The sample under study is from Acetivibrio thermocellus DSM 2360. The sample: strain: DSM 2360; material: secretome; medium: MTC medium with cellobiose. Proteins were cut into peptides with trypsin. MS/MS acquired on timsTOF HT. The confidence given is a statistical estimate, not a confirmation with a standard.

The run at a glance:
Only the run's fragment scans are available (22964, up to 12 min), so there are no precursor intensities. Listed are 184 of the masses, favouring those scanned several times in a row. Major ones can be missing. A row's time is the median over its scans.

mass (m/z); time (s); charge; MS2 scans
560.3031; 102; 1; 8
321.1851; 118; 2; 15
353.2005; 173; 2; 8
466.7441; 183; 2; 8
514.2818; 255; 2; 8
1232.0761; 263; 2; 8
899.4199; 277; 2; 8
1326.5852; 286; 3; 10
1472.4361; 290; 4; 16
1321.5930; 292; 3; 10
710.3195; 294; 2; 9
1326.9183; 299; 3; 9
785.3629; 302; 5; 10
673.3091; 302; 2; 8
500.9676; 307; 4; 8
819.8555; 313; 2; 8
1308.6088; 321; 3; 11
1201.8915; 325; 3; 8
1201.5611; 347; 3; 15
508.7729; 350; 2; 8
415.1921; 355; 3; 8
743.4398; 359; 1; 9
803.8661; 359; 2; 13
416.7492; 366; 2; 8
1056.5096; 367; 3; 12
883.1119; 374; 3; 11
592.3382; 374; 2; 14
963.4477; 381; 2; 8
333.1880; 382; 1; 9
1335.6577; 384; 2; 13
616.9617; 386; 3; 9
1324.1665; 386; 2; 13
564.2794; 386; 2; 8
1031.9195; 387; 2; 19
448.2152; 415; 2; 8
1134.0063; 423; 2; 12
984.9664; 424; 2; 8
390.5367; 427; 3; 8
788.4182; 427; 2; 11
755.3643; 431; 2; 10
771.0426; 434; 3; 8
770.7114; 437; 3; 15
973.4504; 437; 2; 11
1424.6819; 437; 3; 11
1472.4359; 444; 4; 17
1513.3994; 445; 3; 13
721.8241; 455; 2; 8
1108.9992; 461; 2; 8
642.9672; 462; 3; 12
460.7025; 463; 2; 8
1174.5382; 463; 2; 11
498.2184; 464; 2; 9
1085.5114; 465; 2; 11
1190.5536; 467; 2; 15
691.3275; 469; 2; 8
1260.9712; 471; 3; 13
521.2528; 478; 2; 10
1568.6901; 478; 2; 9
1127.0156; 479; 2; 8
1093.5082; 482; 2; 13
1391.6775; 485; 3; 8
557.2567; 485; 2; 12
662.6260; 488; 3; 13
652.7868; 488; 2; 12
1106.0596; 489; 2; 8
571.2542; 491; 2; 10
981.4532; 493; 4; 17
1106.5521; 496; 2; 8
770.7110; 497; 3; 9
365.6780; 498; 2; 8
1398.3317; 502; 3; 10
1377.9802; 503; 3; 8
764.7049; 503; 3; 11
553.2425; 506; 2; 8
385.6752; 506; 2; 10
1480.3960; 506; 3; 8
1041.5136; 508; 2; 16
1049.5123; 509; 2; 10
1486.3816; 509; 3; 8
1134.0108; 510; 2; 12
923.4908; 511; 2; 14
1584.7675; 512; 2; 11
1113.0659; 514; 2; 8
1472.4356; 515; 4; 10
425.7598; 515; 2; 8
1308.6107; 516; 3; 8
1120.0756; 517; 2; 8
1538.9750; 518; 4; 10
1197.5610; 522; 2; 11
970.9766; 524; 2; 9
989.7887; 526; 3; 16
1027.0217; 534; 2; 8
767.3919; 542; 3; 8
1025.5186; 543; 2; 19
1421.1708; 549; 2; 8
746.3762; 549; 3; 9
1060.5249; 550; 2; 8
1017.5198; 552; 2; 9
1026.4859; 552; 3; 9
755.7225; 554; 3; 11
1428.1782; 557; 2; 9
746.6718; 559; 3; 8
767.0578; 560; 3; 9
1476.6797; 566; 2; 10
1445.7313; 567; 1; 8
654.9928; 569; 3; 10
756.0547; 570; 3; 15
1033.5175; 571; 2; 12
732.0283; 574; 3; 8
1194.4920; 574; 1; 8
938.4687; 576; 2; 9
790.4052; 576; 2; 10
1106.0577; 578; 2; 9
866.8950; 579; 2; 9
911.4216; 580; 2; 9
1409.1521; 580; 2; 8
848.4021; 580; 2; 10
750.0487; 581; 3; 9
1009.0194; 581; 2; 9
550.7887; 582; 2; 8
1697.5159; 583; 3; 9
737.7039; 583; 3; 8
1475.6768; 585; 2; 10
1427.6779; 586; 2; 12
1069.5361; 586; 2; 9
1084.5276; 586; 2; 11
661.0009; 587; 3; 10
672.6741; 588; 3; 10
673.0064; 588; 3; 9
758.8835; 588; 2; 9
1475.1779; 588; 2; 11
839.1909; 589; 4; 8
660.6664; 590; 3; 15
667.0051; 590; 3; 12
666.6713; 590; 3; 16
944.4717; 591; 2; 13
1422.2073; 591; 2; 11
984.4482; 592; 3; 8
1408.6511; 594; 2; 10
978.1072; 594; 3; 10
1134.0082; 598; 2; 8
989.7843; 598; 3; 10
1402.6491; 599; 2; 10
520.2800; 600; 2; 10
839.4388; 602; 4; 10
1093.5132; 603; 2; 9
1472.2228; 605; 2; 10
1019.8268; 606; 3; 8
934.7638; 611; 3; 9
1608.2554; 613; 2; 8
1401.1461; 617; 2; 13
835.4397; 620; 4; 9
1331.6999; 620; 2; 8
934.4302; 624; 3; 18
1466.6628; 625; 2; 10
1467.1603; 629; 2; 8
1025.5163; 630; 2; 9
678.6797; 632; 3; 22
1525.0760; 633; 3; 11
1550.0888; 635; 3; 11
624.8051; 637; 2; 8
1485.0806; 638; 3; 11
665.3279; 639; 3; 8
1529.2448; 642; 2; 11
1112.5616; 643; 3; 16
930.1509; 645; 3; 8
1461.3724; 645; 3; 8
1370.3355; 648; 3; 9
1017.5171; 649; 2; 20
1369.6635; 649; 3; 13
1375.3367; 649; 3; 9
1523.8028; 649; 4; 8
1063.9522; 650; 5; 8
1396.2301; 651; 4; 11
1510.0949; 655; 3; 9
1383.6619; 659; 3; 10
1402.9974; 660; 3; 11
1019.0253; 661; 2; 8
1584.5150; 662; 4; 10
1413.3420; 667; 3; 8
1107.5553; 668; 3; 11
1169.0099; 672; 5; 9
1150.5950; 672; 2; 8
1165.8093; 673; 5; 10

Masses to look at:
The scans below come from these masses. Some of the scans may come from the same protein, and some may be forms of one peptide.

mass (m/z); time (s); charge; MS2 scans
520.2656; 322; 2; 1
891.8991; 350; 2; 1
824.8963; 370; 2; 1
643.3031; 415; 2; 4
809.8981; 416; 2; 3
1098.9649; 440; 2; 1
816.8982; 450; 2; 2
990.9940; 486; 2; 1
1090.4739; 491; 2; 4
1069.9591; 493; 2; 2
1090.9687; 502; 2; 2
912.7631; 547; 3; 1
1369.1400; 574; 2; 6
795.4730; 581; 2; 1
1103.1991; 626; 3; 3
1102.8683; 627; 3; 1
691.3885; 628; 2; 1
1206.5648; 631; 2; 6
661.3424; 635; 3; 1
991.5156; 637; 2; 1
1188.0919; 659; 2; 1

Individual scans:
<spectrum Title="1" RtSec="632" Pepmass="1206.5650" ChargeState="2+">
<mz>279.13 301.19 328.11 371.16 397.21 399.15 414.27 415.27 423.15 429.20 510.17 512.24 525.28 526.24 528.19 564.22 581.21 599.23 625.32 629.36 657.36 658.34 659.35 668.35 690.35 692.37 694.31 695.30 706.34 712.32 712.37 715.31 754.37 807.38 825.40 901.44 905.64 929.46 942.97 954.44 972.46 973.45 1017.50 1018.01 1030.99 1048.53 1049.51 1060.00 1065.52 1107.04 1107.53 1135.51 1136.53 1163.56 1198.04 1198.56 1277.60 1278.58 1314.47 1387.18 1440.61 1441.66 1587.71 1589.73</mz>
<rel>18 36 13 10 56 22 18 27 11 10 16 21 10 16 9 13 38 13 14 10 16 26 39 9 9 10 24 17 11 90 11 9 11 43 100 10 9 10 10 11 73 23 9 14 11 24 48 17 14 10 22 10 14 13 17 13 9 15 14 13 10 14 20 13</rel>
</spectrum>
Possible peptides:
1. EADPDALLFYNDYNIEDLGPK [confident, 99%]
Source protein: Endo-1,4-beta-xylanase Z (xynZ, P10478)
Annotated peaks:
- y3, 301.19
- int. DPD, 328.11
- int. PDAL, 397.21
- int. ADPD, 399.15
- y4, 414.27
- b5-H2O, 510.17
- b5, 528.19
- b6-H2O, 581.21
- b6, 599.23
- y6, 658.34
- b7-H2O, 694.31
- b7, 712.32
- b8-H2O, 807.38
- b8, 825.40
- y16^2, 942.97
- b9-H2O, 954.44
- b9, 972.46
- y9, 1048.53
- a10, 1107.53
- b10, 1135.51
- y10, 1163.56
- precursor-NH3^2, 1198.04
- y11, 1277.60
- y13, 1587.71

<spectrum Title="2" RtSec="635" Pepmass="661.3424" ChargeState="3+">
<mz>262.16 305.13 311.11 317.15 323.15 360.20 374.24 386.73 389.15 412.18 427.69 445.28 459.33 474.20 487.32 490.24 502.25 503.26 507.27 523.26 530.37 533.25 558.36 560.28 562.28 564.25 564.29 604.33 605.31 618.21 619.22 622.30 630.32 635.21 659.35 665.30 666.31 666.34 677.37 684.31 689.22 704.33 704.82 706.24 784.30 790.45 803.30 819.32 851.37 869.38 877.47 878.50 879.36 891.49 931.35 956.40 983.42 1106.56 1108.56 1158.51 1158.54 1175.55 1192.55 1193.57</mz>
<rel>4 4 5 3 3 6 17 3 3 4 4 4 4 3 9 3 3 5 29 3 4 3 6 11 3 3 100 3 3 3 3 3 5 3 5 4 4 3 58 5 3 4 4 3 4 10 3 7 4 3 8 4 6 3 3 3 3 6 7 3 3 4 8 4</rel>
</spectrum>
Possible peptides:
1. LLFIAC[Carbamidomethyl]GTNDSLIGFGQR [confident, 99%]
Source protein: Endo-1,4-beta-xylanase Z (xynZ, P10478)
Annotated peaks:
- y3, 360.20
- b3, 374.24
- int. LFIA, 445.28
- a4, 459.33
- b4, 487.32
- y4-NH3, 490.24
- y4, 507.27
- b5, 558.36
- y5, 564.29
- y6, 677.37
- y7, 790.45
- y10, 1106.56
- b11-NH3, 1175.55
- b11, 1192.55

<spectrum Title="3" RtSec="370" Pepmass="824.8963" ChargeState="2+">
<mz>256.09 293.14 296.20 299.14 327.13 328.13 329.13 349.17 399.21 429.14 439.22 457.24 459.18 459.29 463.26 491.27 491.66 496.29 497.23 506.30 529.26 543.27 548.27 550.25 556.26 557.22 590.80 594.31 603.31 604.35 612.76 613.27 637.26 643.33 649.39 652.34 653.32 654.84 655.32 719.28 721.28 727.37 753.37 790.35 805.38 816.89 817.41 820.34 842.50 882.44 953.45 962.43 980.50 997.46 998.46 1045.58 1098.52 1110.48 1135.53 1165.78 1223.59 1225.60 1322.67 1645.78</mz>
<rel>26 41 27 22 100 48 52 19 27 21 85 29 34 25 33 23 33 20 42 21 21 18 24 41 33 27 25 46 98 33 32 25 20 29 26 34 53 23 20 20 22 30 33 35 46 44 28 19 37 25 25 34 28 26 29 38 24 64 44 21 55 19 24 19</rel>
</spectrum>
Possible peptides:
1. YYVLNNETNVYEK [confident, 99%]
Source protein: Lipoprotein (Cthe_1098, A3DEF1)
Annotated peaks:
- a2, 299.14
- b2, 327.13
- y3, 439.22
- y11-NH3^2, 653.32
- y6, 753.37
- y7, 882.44
- b8, 997.46
- b8 13C, 998.46
- y9, 1110.48
- y10, 1223.59
- y11, 1322.67

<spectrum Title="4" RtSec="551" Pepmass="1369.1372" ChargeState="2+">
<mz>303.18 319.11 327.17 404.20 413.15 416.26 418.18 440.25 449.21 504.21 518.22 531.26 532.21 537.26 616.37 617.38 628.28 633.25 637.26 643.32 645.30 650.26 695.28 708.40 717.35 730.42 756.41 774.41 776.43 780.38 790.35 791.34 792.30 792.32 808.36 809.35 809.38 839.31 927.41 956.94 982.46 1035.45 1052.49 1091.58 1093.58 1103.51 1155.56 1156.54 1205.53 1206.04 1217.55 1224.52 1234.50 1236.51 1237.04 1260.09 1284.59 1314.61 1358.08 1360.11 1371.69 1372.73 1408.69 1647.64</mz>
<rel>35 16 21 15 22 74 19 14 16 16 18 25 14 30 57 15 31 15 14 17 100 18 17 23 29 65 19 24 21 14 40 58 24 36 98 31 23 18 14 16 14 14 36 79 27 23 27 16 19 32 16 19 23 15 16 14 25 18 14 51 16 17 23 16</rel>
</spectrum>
Possible peptides:
1. IGTC[Carbamidomethyl]VNYPFYNNSDPTYNSILQR isolated at M+1 [tentative, 55%]
2. IGTC[Carbamidomethyl]VNYPFYNN[Deamidated]SDPTYNSILQR [doubtful, 25%]
3. IGTC[Carbamidomethyl]VNYPFYN[Deamidated]NSDPTYNSILQR [doubtful, 5%]
Source protein: Endo-1,4-beta-xylanase Z (xynZ, P10478)
Annotated peaks (top candidate):
- y2, 303.18
- int. GTC[Carbamidomethyl], 319.11
- y3, 416.26
- int. GTC[Carbamidomethyl]V, 418.18
- b5, 531.26
- y5, 616.37
- b6-NH3, 628.28
- b6, 645.30
- y6, 730.42
- a7, 780.38
- b7-H2O, 790.35
- b7-NH3, 791.34
- b7, 808.36
- b9-NH3, 1035.45
- b9, 1052.49
- y9, 1091.58
- y18^2, 1103.51
- precursor-NH3^2, 1360.11

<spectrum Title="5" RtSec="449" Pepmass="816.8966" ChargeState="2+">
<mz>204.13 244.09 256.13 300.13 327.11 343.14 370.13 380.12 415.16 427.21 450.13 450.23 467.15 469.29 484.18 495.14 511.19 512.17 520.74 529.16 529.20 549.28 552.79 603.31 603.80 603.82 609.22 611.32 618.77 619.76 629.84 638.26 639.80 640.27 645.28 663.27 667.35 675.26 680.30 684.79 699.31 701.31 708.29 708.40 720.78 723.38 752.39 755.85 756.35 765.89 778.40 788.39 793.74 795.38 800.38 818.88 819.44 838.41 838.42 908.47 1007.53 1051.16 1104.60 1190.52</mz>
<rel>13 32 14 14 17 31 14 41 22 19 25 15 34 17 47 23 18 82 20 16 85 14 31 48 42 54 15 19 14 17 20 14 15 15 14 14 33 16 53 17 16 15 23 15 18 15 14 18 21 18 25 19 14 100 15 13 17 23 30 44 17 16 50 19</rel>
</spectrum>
Possible peptides:
1. DANNNPVIESDFIGK [fairly confident, 90%]
Source protein: Lipoprotein (Cthe_1098, A3DEF1)
Annotated peaks:
- y2, 204.13
- int. ANN, 300.13
- int. NNN, 343.14
- b4, 415.16
- b5-H2O, 511.19
- b5-NH3, 512.17
- b5, 529.20
- y10^2, 552.79
- b6-NH3, 609.22
- b7-NH3, 708.29
- y7, 795.38
- b8, 838.41
- y8, 908.47
- y9, 1007.53
- y10, 1104.60

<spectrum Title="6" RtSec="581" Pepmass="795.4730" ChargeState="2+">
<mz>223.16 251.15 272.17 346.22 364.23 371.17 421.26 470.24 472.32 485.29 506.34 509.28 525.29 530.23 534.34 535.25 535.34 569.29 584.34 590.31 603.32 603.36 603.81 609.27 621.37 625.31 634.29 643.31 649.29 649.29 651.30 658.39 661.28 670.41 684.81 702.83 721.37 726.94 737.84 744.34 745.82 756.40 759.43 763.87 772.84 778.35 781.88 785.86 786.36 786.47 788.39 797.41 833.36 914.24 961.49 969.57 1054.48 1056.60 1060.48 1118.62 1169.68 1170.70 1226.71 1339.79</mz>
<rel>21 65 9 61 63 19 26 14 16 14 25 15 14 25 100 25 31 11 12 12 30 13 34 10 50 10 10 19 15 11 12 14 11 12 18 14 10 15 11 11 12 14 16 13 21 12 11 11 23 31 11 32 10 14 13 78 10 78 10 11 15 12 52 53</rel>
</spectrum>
Possible peptides:
1. HLLGISPLTGEALLR [confident, 99%]
Source protein: Endo-1,4-beta-xylanase Z (xynZ, P10478)
Annotated peaks:
- a2, 223.16
- b2, 251.15
- b3-H2O, 346.22
- b3, 364.23
- b4, 421.26
- y4, 472.32
- y9^2, 485.29
- a5, 506.34
- b5, 534.34
- y5-NH3, 584.34
- b6-H2O, 603.36
- b6, 621.37
- y6, 658.39
- y13^2, 670.41
- y14^2, 726.94
- y7, 759.43
- precursor-H2O^2, 786.47
- y9, 969.57
- y10, 1056.60
- b11, 1118.62
- y11, 1169.68
- y12, 1226.71
- y13, 1339.79

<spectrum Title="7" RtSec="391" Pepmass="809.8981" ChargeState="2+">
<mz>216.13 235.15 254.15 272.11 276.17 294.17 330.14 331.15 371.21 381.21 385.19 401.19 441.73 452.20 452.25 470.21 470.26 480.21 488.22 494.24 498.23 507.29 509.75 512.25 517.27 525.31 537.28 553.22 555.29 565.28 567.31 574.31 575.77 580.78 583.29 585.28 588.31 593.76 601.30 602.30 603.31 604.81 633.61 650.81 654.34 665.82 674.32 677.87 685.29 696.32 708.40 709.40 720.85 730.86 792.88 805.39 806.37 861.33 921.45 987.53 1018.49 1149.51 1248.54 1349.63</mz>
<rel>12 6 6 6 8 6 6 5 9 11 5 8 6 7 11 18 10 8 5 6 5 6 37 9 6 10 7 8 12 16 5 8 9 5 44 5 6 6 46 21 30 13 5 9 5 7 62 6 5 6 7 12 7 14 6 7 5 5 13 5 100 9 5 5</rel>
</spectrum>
Possible peptides:
1. ASLPTMPPSGYDQVR [fairly confident, 90%]
Source protein: Endo-1,4-beta-xylanase Z (xynZ, P10478)
Annotated peaks:
- b3-H2O, 254.15
- b5-H2O, 452.25
- b5, 470.26
- y9^2, 509.75
- y4, 517.27
- b6-H2O, 583.29
- b6, 601.30
- y12-NH3^2, 665.82
- y12^2, 674.32
- y13^2, 730.86
- y7-H2O, 806.37
- y8, 921.45
- y9, 1018.49

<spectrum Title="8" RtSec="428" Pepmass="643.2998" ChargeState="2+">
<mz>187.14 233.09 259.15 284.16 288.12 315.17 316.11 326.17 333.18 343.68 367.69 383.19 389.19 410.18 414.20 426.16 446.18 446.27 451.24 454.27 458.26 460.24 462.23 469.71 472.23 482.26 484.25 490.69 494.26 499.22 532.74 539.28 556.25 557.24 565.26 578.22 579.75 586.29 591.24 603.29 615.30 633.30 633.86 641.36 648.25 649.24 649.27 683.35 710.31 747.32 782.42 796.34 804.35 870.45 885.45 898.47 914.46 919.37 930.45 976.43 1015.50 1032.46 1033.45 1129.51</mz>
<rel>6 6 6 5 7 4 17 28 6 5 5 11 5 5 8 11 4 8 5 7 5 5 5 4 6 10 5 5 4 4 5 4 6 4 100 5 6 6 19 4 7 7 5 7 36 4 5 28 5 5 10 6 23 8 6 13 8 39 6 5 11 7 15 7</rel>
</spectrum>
Possible peptides:
1. GVPIDGVGFQC[Carbamidomethyl]H [confident, 99%]
Source protein: Endo-1,4-beta-xylanase Z (xynZ, P10478)
Annotated peaks:
- y2, 316.11
- int. PID, 326.17
- int. PIDG, 383.19
- y3-H2O, 426.16
- a5, 454.27
- b5, 482.26
- b6, 539.28
- y10-H2O^2, 556.25
- y10^2, 565.26
- y4, 591.24
- y5, 648.25
- y6, 747.32
- y7, 804.35
- y8, 919.37
- y9, 1032.46
- y10, 1129.51

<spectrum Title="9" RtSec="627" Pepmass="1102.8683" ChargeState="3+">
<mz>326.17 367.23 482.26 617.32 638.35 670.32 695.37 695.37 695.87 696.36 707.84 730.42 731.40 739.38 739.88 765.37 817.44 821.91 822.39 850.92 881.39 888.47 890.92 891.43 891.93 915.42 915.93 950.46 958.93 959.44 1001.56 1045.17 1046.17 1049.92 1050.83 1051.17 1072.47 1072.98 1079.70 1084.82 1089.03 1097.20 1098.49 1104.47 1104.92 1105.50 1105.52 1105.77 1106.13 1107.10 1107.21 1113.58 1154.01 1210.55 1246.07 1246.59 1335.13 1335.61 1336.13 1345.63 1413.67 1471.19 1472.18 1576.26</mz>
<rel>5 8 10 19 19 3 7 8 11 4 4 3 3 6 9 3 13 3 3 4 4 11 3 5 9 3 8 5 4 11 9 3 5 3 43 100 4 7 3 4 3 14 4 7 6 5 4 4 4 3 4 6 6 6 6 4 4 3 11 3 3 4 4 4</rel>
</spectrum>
Possible peptides:
1. GVPIDGVGFQC[Carbamidomethyl]HFINGMSPEYLASIDQNIK [fairly confident, 90%]
Source protein: Endo-1,4-beta-xylanase Z (xynZ, P10478)
Annotated peaks:
- int. PID, 326.17
- b4, 367.23
- b5, 482.26
- y5, 617.32
- b7, 638.35
- b8, 695.37
- y12^2, 695.87
- b13^2, 707.84
- y6, 730.42
- y13^2, 739.38
- y13^2 13C, 739.88
- y7, 817.44
- y8, 888.47
- b17^2, 915.42
- b18^2, 958.93
- y9, 1001.56
- y28^3, 1050.83
- y28^3 13C, 1051.17
- y19^2, 1089.03
- precursor-NH3^3, 1097.20
- y23^2, 1335.13
- b25^2, 1345.63

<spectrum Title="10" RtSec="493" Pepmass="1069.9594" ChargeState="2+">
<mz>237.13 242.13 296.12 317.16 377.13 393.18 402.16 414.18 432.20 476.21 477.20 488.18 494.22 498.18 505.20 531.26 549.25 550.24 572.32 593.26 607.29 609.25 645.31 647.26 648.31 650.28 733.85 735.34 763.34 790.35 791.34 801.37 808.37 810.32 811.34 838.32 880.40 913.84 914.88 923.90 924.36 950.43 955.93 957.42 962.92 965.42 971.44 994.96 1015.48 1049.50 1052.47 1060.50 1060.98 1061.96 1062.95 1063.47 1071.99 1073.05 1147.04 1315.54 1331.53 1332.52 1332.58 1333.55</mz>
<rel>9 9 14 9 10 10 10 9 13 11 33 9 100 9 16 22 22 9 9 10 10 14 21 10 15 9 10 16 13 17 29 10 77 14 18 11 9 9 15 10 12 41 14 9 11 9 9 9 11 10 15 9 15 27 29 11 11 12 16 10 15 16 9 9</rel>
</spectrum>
Possible peptides:
1. IGTC[Carbamidomethyl]VNYPFYNNSDPTYN [confident, 99%]
Source protein: Endo-1,4-beta-xylanase Z (xynZ, P10478)
Annotated peaks:
- y2, 296.12
- b4-H2O, 414.18
- b4, 432.20
- y4-H2O, 476.21
- y4-NH3, 477.20
- y4, 494.22
- b5, 531.26
- y5, 609.25
- b6, 645.31
- b7-H2O, 790.35
- b7-NH3, 791.34
- b7, 808.37
- y7, 810.32
- y8, 924.36
- b9, 1052.47
- y11, 1331.53

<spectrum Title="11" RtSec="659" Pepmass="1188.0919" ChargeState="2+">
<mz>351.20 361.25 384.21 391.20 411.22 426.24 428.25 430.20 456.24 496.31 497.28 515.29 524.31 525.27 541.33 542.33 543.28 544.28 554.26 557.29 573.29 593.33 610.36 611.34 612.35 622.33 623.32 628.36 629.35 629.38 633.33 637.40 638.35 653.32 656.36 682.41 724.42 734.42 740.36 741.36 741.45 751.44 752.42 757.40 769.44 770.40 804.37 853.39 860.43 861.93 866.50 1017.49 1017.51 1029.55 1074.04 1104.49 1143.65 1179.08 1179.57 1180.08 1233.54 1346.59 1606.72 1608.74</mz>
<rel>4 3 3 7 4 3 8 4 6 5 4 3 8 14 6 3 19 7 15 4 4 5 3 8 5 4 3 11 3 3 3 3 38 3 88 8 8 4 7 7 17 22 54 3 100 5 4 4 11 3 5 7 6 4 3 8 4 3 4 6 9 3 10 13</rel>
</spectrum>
Possible peptides:
1. DLLNSLIPYIESNYSVYTDR [confident, 99%]
Source protein: Endo-1,4-beta-xylanase Z (xynZ, P10478)
Annotated peaks:
- y3, 391.20
- a4, 428.25
- b4, 456.24
- b5-H2O, 525.27
- b5, 543.28
- y4, 554.26
- a6, 628.36
- b6-H2O, 638.35
- y5, 653.32
- b6, 656.36
- y6, 740.36
- a7, 741.45
- b7-H2O, 751.44
- b7-NH3, 752.42
- b7, 769.44
- y14^2, 860.43
- b8, 866.50
- y17^2, 1017.49
- b9, 1029.55
- y18^2, 1074.04
- y9, 1104.49
- precursor-H2O^2, 1179.08
- precursor-NH3^2, 1179.57
- precursor-NH3^2 13C, 1180.08
- y10, 1233.54
- y13, 1606.72

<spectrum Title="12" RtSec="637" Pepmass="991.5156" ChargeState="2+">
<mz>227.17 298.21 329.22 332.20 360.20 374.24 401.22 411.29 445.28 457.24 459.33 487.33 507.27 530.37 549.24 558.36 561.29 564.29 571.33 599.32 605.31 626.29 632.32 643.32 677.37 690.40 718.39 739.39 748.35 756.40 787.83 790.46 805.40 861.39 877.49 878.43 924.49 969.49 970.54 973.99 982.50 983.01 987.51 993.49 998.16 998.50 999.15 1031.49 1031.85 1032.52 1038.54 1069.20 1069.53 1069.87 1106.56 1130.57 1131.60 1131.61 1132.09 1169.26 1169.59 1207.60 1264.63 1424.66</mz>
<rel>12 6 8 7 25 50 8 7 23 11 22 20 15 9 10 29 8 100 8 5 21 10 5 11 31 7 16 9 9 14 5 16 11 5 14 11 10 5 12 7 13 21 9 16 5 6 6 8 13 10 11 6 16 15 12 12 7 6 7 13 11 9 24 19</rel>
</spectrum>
Same neutral mass as scan 2, at another charge and at about the same time. Shared peaks include that scan's b4, b5, y3, y4, y5, y6, y7 and y10.
Possible peptides:
1. LLFIAC[Carbamidomethyl]GTNDSLIGFGQR [confident, 99%]
Source protein: Endo-1,4-beta-xylanase Z (xynZ, P10478)
Annotated peaks:
- b2, 227.17
- int. FIA, 332.20
- y3, 360.20
- b3, 374.24
- int. LFIA, 445.28
- a4, 459.33
- b4, 487.33
- y4, 507.27
- a5, 530.37
- b5, 558.36
- y5, 564.29
- y6, 677.37
- a6, 690.40
- b6, 718.39
- y14^2, 748.35
- y7, 790.46
- y8, 877.49
- y16^2, 878.43
- precursor-H2O^2, 982.50
- precursor-H2O^2 13C, 983.01
- y10, 1106.56
- y11, 1207.60
- y12, 1264.63
- y13, 1424.66

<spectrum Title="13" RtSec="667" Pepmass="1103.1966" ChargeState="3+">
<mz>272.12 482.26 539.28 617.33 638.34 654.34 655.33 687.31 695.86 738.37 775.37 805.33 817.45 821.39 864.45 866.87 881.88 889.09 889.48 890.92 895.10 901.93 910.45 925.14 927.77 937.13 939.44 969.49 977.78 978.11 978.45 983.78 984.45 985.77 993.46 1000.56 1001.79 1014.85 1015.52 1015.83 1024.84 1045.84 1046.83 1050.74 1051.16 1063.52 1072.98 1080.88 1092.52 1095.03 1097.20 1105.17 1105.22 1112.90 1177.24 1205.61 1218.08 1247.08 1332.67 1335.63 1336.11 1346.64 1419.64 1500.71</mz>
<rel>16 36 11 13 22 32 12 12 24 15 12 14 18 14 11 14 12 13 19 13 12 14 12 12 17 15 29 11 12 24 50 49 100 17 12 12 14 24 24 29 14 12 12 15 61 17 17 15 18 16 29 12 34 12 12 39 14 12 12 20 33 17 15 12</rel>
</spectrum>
Possible peptides: none found

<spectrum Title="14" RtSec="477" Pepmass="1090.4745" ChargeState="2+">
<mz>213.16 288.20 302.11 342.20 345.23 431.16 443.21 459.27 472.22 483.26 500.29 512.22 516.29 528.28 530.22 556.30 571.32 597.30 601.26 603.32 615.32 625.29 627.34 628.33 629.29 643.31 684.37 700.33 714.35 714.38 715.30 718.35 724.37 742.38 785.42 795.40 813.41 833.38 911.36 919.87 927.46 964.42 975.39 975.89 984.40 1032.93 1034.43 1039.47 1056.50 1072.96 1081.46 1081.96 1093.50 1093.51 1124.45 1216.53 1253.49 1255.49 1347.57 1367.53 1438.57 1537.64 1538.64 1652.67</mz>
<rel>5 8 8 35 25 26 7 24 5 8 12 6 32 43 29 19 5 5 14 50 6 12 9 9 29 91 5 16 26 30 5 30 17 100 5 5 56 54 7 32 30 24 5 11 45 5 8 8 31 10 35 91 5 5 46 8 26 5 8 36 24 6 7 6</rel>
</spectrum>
Possible peptides:
1. IVEWDVANEC[Carbamidomethyl]MDDSGNGLR [confident, 99%]
Source protein: Endo-1,4-beta-xylanase Z (xynZ, P10478)
Annotated peaks:
- b2, 213.16
- y2, 288.20
- int. WD, 302.11
- b3, 342.20
- y3, 345.23
- int. EWD, 431.16
- y4, 459.27
- int. WDVA, 472.22
- a4, 500.29
- y5, 516.29
- b4, 528.28
- int. VEWD, 530.22
- y6, 603.32
- a5, 615.32
- b5-H2O, 625.29
- b5, 643.31
- y7-H2O, 700.33
- a6, 714.38
- y7, 718.35
- b6-H2O, 724.37
- b6, 742.38
- a7, 785.42
- b7-H2O, 795.40
- b7, 813.41
- y8, 833.38
- y16-NH3^2, 911.36
- y16^2, 919.87
- b8, 927.46
- y9, 964.42
- y17-H2O^2, 975.39
- y17-NH3^2, 975.89
- y17^2, 984.40
- b9-NH3, 1039.47
- b9, 1056.50
- precursor-H2O^2, 1081.46
- precursor-NH3^2, 1081.96
- y10, 1124.45
- b10, 1216.53
- y11, 1253.49
- b11, 1347.57
- y12, 1367.53
- y13, 1438.57
- y14, 1537.64
- y14 13C, 1538.64
- y15, 1652.67

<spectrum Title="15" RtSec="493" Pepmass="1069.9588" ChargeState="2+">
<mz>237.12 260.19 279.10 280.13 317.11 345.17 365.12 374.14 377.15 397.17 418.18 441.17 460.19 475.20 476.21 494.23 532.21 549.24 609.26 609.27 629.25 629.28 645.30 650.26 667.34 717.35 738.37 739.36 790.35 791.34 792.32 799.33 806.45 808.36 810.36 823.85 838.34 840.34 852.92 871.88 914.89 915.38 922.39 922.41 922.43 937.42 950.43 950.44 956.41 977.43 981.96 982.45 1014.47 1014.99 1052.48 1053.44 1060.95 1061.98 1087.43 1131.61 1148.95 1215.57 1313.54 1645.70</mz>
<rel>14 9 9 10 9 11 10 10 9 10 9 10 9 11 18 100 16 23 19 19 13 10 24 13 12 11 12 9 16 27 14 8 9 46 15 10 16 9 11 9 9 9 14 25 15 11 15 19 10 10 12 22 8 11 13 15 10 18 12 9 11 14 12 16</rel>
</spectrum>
The same precursor as scan 10 and at about the same time. Shared peaks include scan 10's b6, b7, b9, y4 and y5.
Possible peptides:
1. IGTC[Carbamidomethyl]VNYPFYNNSDPTYN [fairly confident, 90%]
Source protein: Endo-1,4-beta-xylanase Z (xynZ, P10478)
Annotated peaks:
- y2-NH3, 279.10
- int. NSD, 317.11
- y3, 397.17
- int. TC[Carbamidomethyl]VN, 475.20
- y4-H2O, 476.21
- y4, 494.23
- y5, 609.26
- b6, 645.30
- b7-H2O, 790.35
- b7-NH3, 791.34
- y7-H2O, 792.32
- b7, 808.36
- b9, 1052.48
- precursor-H2O^2, 1060.95
- y9, 1087.43
- b10, 1215.57
- y11-H2O, 1313.54
- b14, 1645.70

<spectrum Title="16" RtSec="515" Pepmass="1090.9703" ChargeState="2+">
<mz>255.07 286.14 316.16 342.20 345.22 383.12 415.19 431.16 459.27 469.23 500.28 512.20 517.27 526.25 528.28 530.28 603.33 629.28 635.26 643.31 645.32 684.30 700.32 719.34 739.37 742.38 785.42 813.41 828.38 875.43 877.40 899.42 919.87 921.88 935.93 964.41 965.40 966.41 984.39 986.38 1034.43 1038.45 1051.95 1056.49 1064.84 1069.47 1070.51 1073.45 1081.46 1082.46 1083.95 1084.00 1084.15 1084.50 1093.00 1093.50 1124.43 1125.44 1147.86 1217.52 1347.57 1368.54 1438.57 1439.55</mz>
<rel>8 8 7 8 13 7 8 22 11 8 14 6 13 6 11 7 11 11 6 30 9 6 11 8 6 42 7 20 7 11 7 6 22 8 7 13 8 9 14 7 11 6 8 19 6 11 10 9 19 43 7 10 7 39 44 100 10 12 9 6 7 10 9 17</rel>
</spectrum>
Compared with scan 14, the neutral mass is about 0.99 Da heavier. Recurring here: that scan's b3, b4, b5, b6, b7, b9, b11 and y3. Shifted by that mass: that scan's y5 to 517.27, y7 to 719.34, y9 to 965.40, y10 to 1125.44, y13 to 1439.55.
Possible peptides:
1. IVEWDVANEC[Carbamidomethyl]MDDSGN[Deamidated]GLR [leaning, 80%]
Source protein: Endo-1,4-beta-xylanase Z (xynZ, P10478), if the peptide is right
Annotated peaks:
- int. DVA, 286.14
- b3, 342.20
- y3, 345.22
- int. EWD, 431.16
- y5, 517.27
- b4, 528.28
- b5, 643.31
- y7, 719.34
- b6, 742.38
- a7, 785.42
- b7, 813.41
- y9, 965.40
- y9 13C, 966.41
- y18^2, 1034.43
- b9, 1056.49
- precursor-NH3^2, 1082.46
- y10, 1125.44
- b11, 1347.57
- y13, 1439.55

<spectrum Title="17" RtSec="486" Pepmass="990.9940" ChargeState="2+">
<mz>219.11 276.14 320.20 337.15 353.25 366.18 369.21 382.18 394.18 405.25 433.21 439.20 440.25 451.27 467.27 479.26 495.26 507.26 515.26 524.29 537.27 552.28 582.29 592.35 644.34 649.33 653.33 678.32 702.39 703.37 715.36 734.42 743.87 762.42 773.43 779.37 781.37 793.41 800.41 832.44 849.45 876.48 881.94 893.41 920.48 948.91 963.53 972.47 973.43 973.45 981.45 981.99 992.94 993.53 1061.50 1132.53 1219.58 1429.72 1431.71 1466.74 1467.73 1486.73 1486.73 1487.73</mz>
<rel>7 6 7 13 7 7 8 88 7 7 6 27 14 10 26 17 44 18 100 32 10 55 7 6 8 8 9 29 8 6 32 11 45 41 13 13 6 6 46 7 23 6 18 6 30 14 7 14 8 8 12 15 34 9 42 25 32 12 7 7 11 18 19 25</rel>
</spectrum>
Possible peptides:
1. FAYIGPISAAPNTYPNER [confident, 99%]
Source protein: Endo-1,4-beta-xylanase Z (xynZ, P10478)
Annotated peaks:
- b2, 219.11
- int. PISA, 369.21
- b3, 382.18
- int. PISAA, 440.25
- a4, 467.27
- b4, 495.26
- y4, 515.26
- a5, 524.29
- b5, 552.28
- b6, 649.33
- y5, 678.32
- y13^2, 715.36
- a7, 734.42
- y14^2, 743.87
- b7, 762.42
- y6, 779.37
- y15^2, 800.41
- b8, 849.45
- y16^2, 881.94
- y7, 893.41
- b9, 920.48
- y8-NH3, 973.43
- precursor-H2O^2, 981.99
- y9, 1061.50
- y10, 1132.53
- y11, 1219.58
- y13, 1429.72
- b14, 1466.74
- y14, 1486.73
- y14 13C, 1487.73

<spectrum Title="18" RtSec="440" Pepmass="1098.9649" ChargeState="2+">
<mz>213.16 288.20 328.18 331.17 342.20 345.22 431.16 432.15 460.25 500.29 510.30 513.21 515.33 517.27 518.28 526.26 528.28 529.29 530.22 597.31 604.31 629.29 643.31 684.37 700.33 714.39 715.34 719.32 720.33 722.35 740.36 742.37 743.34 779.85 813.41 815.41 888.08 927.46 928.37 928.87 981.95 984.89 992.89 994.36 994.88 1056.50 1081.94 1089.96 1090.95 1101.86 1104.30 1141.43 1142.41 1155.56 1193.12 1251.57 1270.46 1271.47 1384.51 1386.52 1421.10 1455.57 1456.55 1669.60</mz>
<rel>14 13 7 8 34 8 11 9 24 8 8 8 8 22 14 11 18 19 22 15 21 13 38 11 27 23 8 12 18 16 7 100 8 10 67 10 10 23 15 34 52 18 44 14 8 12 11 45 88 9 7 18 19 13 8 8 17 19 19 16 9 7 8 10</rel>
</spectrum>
Against scan 14, the neutral mass is about 16.98 Da heavier. Recurring here: scan 14's b4, b5, b6, b7, b8, b9, y2 and y3. Moved by the same mass, divided by the ion's charge: scan 14's y10 to 1141.43, y11 to 1270.46, y12 to 1384.51, y13 to 1455.57, y16^2 to 928.37.
Possible peptides:
1. IVEWDVANEC[Carbamidomethyl]M[Oxidation]DDSGN[Deamidated]GLR [fairly confident, 95%]
Source protein: Endo-1,4-beta-xylanase Z (xynZ, P10478)
Annotated peaks:
- b2, 213.16
- y2, 288.20
- b3, 342.20
- y3, 345.22
- int. EWD, 431.16
- y4, 460.25
- a4, 500.29
- y5, 517.27
- b4, 528.28
- int. VEWD, 530.22
- y6, 604.31
- b5, 643.31
- a6, 714.39
- y7, 719.32
- b6, 742.37
- b7, 813.41
- b8, 927.46
- y16^2, 928.37
- y17^2, 992.89
- b9, 1056.50
- precursor-H2O^2, 1089.96
- y10, 1141.43
- y11, 1270.46
- y11 13C, 1271.47
- y12, 1384.51
- y13, 1455.57

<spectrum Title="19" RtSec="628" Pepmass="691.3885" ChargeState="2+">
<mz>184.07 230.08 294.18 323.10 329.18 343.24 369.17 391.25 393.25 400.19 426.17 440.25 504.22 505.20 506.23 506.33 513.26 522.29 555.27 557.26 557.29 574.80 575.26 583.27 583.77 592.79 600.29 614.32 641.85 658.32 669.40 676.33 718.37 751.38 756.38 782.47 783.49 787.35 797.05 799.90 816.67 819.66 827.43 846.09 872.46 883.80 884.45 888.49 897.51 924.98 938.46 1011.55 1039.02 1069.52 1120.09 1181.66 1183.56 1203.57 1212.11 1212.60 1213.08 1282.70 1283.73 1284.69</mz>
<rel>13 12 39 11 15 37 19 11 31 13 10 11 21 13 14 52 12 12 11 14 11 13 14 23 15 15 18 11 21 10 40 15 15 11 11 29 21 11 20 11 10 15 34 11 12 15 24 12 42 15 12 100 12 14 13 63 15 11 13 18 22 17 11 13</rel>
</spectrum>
Possible peptides:
1. VTGINDLYLVFK [confident, 99%]
Source protein: Endo-1,4-beta-xylanase Z (xynZ, P10478)
Annotated peaks:
- y2, 294.18
- y3, 393.25
- y7-H2O^2, 440.25
- int. NDLY, 506.23
- y4, 506.33
- b6-NH3, 583.27
- b6, 600.29
- y11^2, 641.85
- y5, 669.40
- y6, 782.47
- y7, 897.51
- y8, 1011.55
- y10, 1181.66
- y11, 1282.70

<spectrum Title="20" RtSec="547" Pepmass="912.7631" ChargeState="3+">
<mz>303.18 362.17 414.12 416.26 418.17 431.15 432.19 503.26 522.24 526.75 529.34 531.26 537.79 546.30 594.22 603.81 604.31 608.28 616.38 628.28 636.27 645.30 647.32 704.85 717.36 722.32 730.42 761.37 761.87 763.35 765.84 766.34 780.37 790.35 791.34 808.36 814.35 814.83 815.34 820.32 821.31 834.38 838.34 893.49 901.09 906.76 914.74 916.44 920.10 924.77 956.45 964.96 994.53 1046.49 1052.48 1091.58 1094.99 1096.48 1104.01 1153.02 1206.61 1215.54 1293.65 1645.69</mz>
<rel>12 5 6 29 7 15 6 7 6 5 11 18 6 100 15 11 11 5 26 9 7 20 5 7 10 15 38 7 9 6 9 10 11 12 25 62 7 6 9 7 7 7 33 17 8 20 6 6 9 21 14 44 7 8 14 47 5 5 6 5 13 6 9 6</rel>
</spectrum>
Relative to scan 10, the neutral mass is about 597.36 Da heavier. Shared peaks include scan 10's b4, b5, b6, b7 and b9. Moved by the same mass: that scan's y2 to 893.49 (y7 here), y4 to 1091.58 (y9 here), y5 to 1206.61 (y10 here).
Possible peptides:
1. IGTC[Carbamidomethyl]VNYPFYNNSDPTYNSILQR [confident, 99%]
Source protein: Endo-1,4-beta-xylanase Z (xynZ, P10478)
Annotated peaks:
- y2, 303.18
- int. PTY, 362.17
- y3, 416.26
- int. GTC[Carbamidomethyl]V, 418.17
- int. NNSD, 431.15
- b4, 432.19
- a5, 503.26
- int. NYPF, 522.24
- y4, 529.34
- b5, 531.26
- y9^2, 546.30
- y10^2, 603.81
- y10^2 13C, 604.31
- y5, 616.38
- b6-NH3, 628.28
- b6, 645.30
- y11^2, 647.32
- y6, 730.42
- y13^2, 761.37
- y13^2 13C, 761.87
- a7, 780.37
- b7-H2O, 790.35
- b7-NH3, 791.34
- b7, 808.36
- y14-NH3^2, 834.38
- y7, 893.49
- precursor-H2O^3, 906.76
- y15^2, 916.44
- y16-NH3^2, 956.45
- y16^2, 964.96
- y8, 994.53
- y17^2, 1046.49
- b9, 1052.48
- y9, 1091.58
- y18-NH3^2, 1094.99
- y10, 1206.61
- b10, 1215.54
- y11, 1293.65
- b14, 1645.69

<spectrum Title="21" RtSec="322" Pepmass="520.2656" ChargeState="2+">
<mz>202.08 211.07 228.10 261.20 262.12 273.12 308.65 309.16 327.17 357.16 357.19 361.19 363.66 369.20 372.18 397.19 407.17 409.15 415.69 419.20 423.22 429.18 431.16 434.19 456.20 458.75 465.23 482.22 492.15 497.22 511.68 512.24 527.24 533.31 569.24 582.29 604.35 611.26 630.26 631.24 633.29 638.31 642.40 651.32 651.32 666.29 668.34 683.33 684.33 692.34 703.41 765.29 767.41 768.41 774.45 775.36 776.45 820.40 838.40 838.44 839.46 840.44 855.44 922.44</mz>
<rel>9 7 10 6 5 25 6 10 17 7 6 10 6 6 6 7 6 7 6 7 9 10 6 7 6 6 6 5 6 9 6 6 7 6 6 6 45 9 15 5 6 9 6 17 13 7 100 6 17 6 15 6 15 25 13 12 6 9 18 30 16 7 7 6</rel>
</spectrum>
Possible peptides:
1. SNAVFNM[Oxidation]IK [confident, 98%]
Source protein: Endo-1,4-beta-xylanase Z (xynZ, P10478)
Annotated peaks:
- b2, 202.08
- b3, 273.12
- int. VFN, 361.19
- b4, 372.18
- y5-CH4SO, 604.35
- b6, 633.29
- y5-NH3, 651.32
- y5, 668.34
- y6-CH4SO, 703.41
- y6, 767.41
- y7-CH4SO, 774.45
- y7, 838.44

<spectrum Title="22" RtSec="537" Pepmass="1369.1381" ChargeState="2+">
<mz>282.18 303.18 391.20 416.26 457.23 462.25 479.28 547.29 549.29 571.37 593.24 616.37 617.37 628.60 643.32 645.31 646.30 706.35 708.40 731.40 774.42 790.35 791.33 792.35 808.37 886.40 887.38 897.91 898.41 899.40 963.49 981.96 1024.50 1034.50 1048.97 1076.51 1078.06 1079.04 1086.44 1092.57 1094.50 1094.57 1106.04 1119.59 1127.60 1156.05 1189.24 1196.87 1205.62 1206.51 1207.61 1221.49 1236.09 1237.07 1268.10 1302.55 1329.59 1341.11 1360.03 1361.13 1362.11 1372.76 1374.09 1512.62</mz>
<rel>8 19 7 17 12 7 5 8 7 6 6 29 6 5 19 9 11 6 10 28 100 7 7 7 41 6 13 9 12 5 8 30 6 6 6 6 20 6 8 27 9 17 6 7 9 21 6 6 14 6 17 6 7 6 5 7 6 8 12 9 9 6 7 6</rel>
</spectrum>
Compared with scan 20, the neutral mass is about 0.99 Da heavier. Recurring here: scan 20's b6, b7, y2, y3 and y5. Moved by the same mass: that scan's y6 to 731.40, y9 to 1092.57, y10 to 1207.61.
Possible peptides:
1. IGTC[Carbamidomethyl]VNYPFYNNSDPTYN[Deamidated]SILQR [fairly confident, 90%]
Source protein: Endo-1,4-beta-xylanase Z (xynZ, P10478)
Annotated peaks:
- y2, 303.18
- y3, 416.26
- y5, 616.37
- b6, 645.31
- y6, 731.40
- b7-H2O, 790.35
- b7-NH3, 791.33
- b7, 808.37
- y9, 1092.57
- y10, 1207.61
- b11, 1329.59

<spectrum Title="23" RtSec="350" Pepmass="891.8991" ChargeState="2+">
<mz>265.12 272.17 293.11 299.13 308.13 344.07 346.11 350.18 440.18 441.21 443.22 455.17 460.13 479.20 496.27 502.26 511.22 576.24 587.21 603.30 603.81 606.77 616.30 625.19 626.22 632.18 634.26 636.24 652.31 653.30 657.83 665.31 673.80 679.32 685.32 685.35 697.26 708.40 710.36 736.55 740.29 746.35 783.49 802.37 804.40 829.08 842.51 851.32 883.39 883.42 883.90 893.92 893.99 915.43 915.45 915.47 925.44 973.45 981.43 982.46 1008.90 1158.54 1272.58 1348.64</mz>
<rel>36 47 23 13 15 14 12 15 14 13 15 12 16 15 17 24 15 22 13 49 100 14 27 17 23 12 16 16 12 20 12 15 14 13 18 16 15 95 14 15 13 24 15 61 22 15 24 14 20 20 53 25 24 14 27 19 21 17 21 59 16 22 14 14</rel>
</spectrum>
Possible peptides:
1. YEFANDQLGENTEPR [confident, 99%]
Source protein: Uncharacterized protein (Cthe_3345, G2JC92)
Annotated peaks:
- a2, 265.12
- y2, 272.17
- b2, 293.11
- b3, 440.18
- y4, 502.26
- b4, 511.22
- y5, 616.30
- b6, 740.29
- y7, 802.37
- b7-NH3, 851.32
- precursor-NH3^2, 883.39
- y8, 915.45
- b8, 981.43
- y10, 1158.54
- y11, 1272.58

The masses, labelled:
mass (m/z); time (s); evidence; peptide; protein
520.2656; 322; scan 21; SNAVFNM[Oxidation]IK; xynZ
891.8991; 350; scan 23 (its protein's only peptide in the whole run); YEFANDQLGENTEPR; Uncharacterized protein (G2JC92) (rests on one peptide)
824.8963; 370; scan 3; YYVLNNETNVYEK; Lipoprotein (A3DEF1)
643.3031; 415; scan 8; GVPIDGVGFQC[Carbamidomethyl]H; xynZ
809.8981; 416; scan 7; ASLPTMPPSGYDQVR; xynZ
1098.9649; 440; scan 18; IVEWDVANEC[Carbamidomethyl]M[Oxidation]DDSGN[Deamidated]GLR; xynZ
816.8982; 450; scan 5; DANNNPVIESDFIGK; Lipoprotein (A3DEF1)
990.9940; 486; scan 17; FAYIGPISAAPNTYPNER; xynZ
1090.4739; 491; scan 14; IVEWDVANEC[Carbamidomethyl]MDDSGNGLR; xynZ
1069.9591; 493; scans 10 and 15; IGTC[Carbamidomethyl]VNYPFYNNSDPTYN; xynZ
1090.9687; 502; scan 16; IVEWDVANEC[Carbamidomethyl]MDDSGN[Deamidated]GLR (uncertain); xynZ, if the peptide is right
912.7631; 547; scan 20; IGTC[Carbamidomethyl]VNYPFYNNSDPTYNSILQR; xynZ
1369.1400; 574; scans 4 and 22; IGTC[Carbamidomethyl]VNYPFYNNSDPTYN[Deamidated]SILQR; xynZ
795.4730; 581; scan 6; HLLGISPLTGEALLR; xynZ
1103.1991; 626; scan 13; no label; -
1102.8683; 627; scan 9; GVPIDGVGFQC[Carbamidomethyl]HFINGMSPEYLASIDQNIK; xynZ
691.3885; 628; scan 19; VTGINDLYLVFK; xynZ
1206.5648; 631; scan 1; EADPDALLFYNDYNIEDLGPK; xynZ
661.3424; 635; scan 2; LLFIAC[Carbamidomethyl]GTNDSLIGFGQR; xynZ
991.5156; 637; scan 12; LLFIAC[Carbamidomethyl]GTNDSLIGFGQR; xynZ
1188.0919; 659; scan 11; DLLNSLIPYIESNYSVYTDR; xynZ

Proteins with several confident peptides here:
- Scans 1, 2, 4, 6, 7, 8, 9, 10, 11, 12, 14, 15, 17, 18, 19, 20, 21 and 22: 13 peptides of Endo-1,4-beta-xylanase Z (xynZ, P10478). These scans cover residues 29-43, 144-163, 189-206, 221-238, 398-409, 448-462, 529-551, 637-655, 677-706 and 712-741 of its 837 residues. Scan 16 may belong here too.
- Scans 3 and 5: 2 peptides of Lipoprotein (Cthe_1098, A3DEF1). These scans cover residues 126-140 and 166-178 of its 429 residues.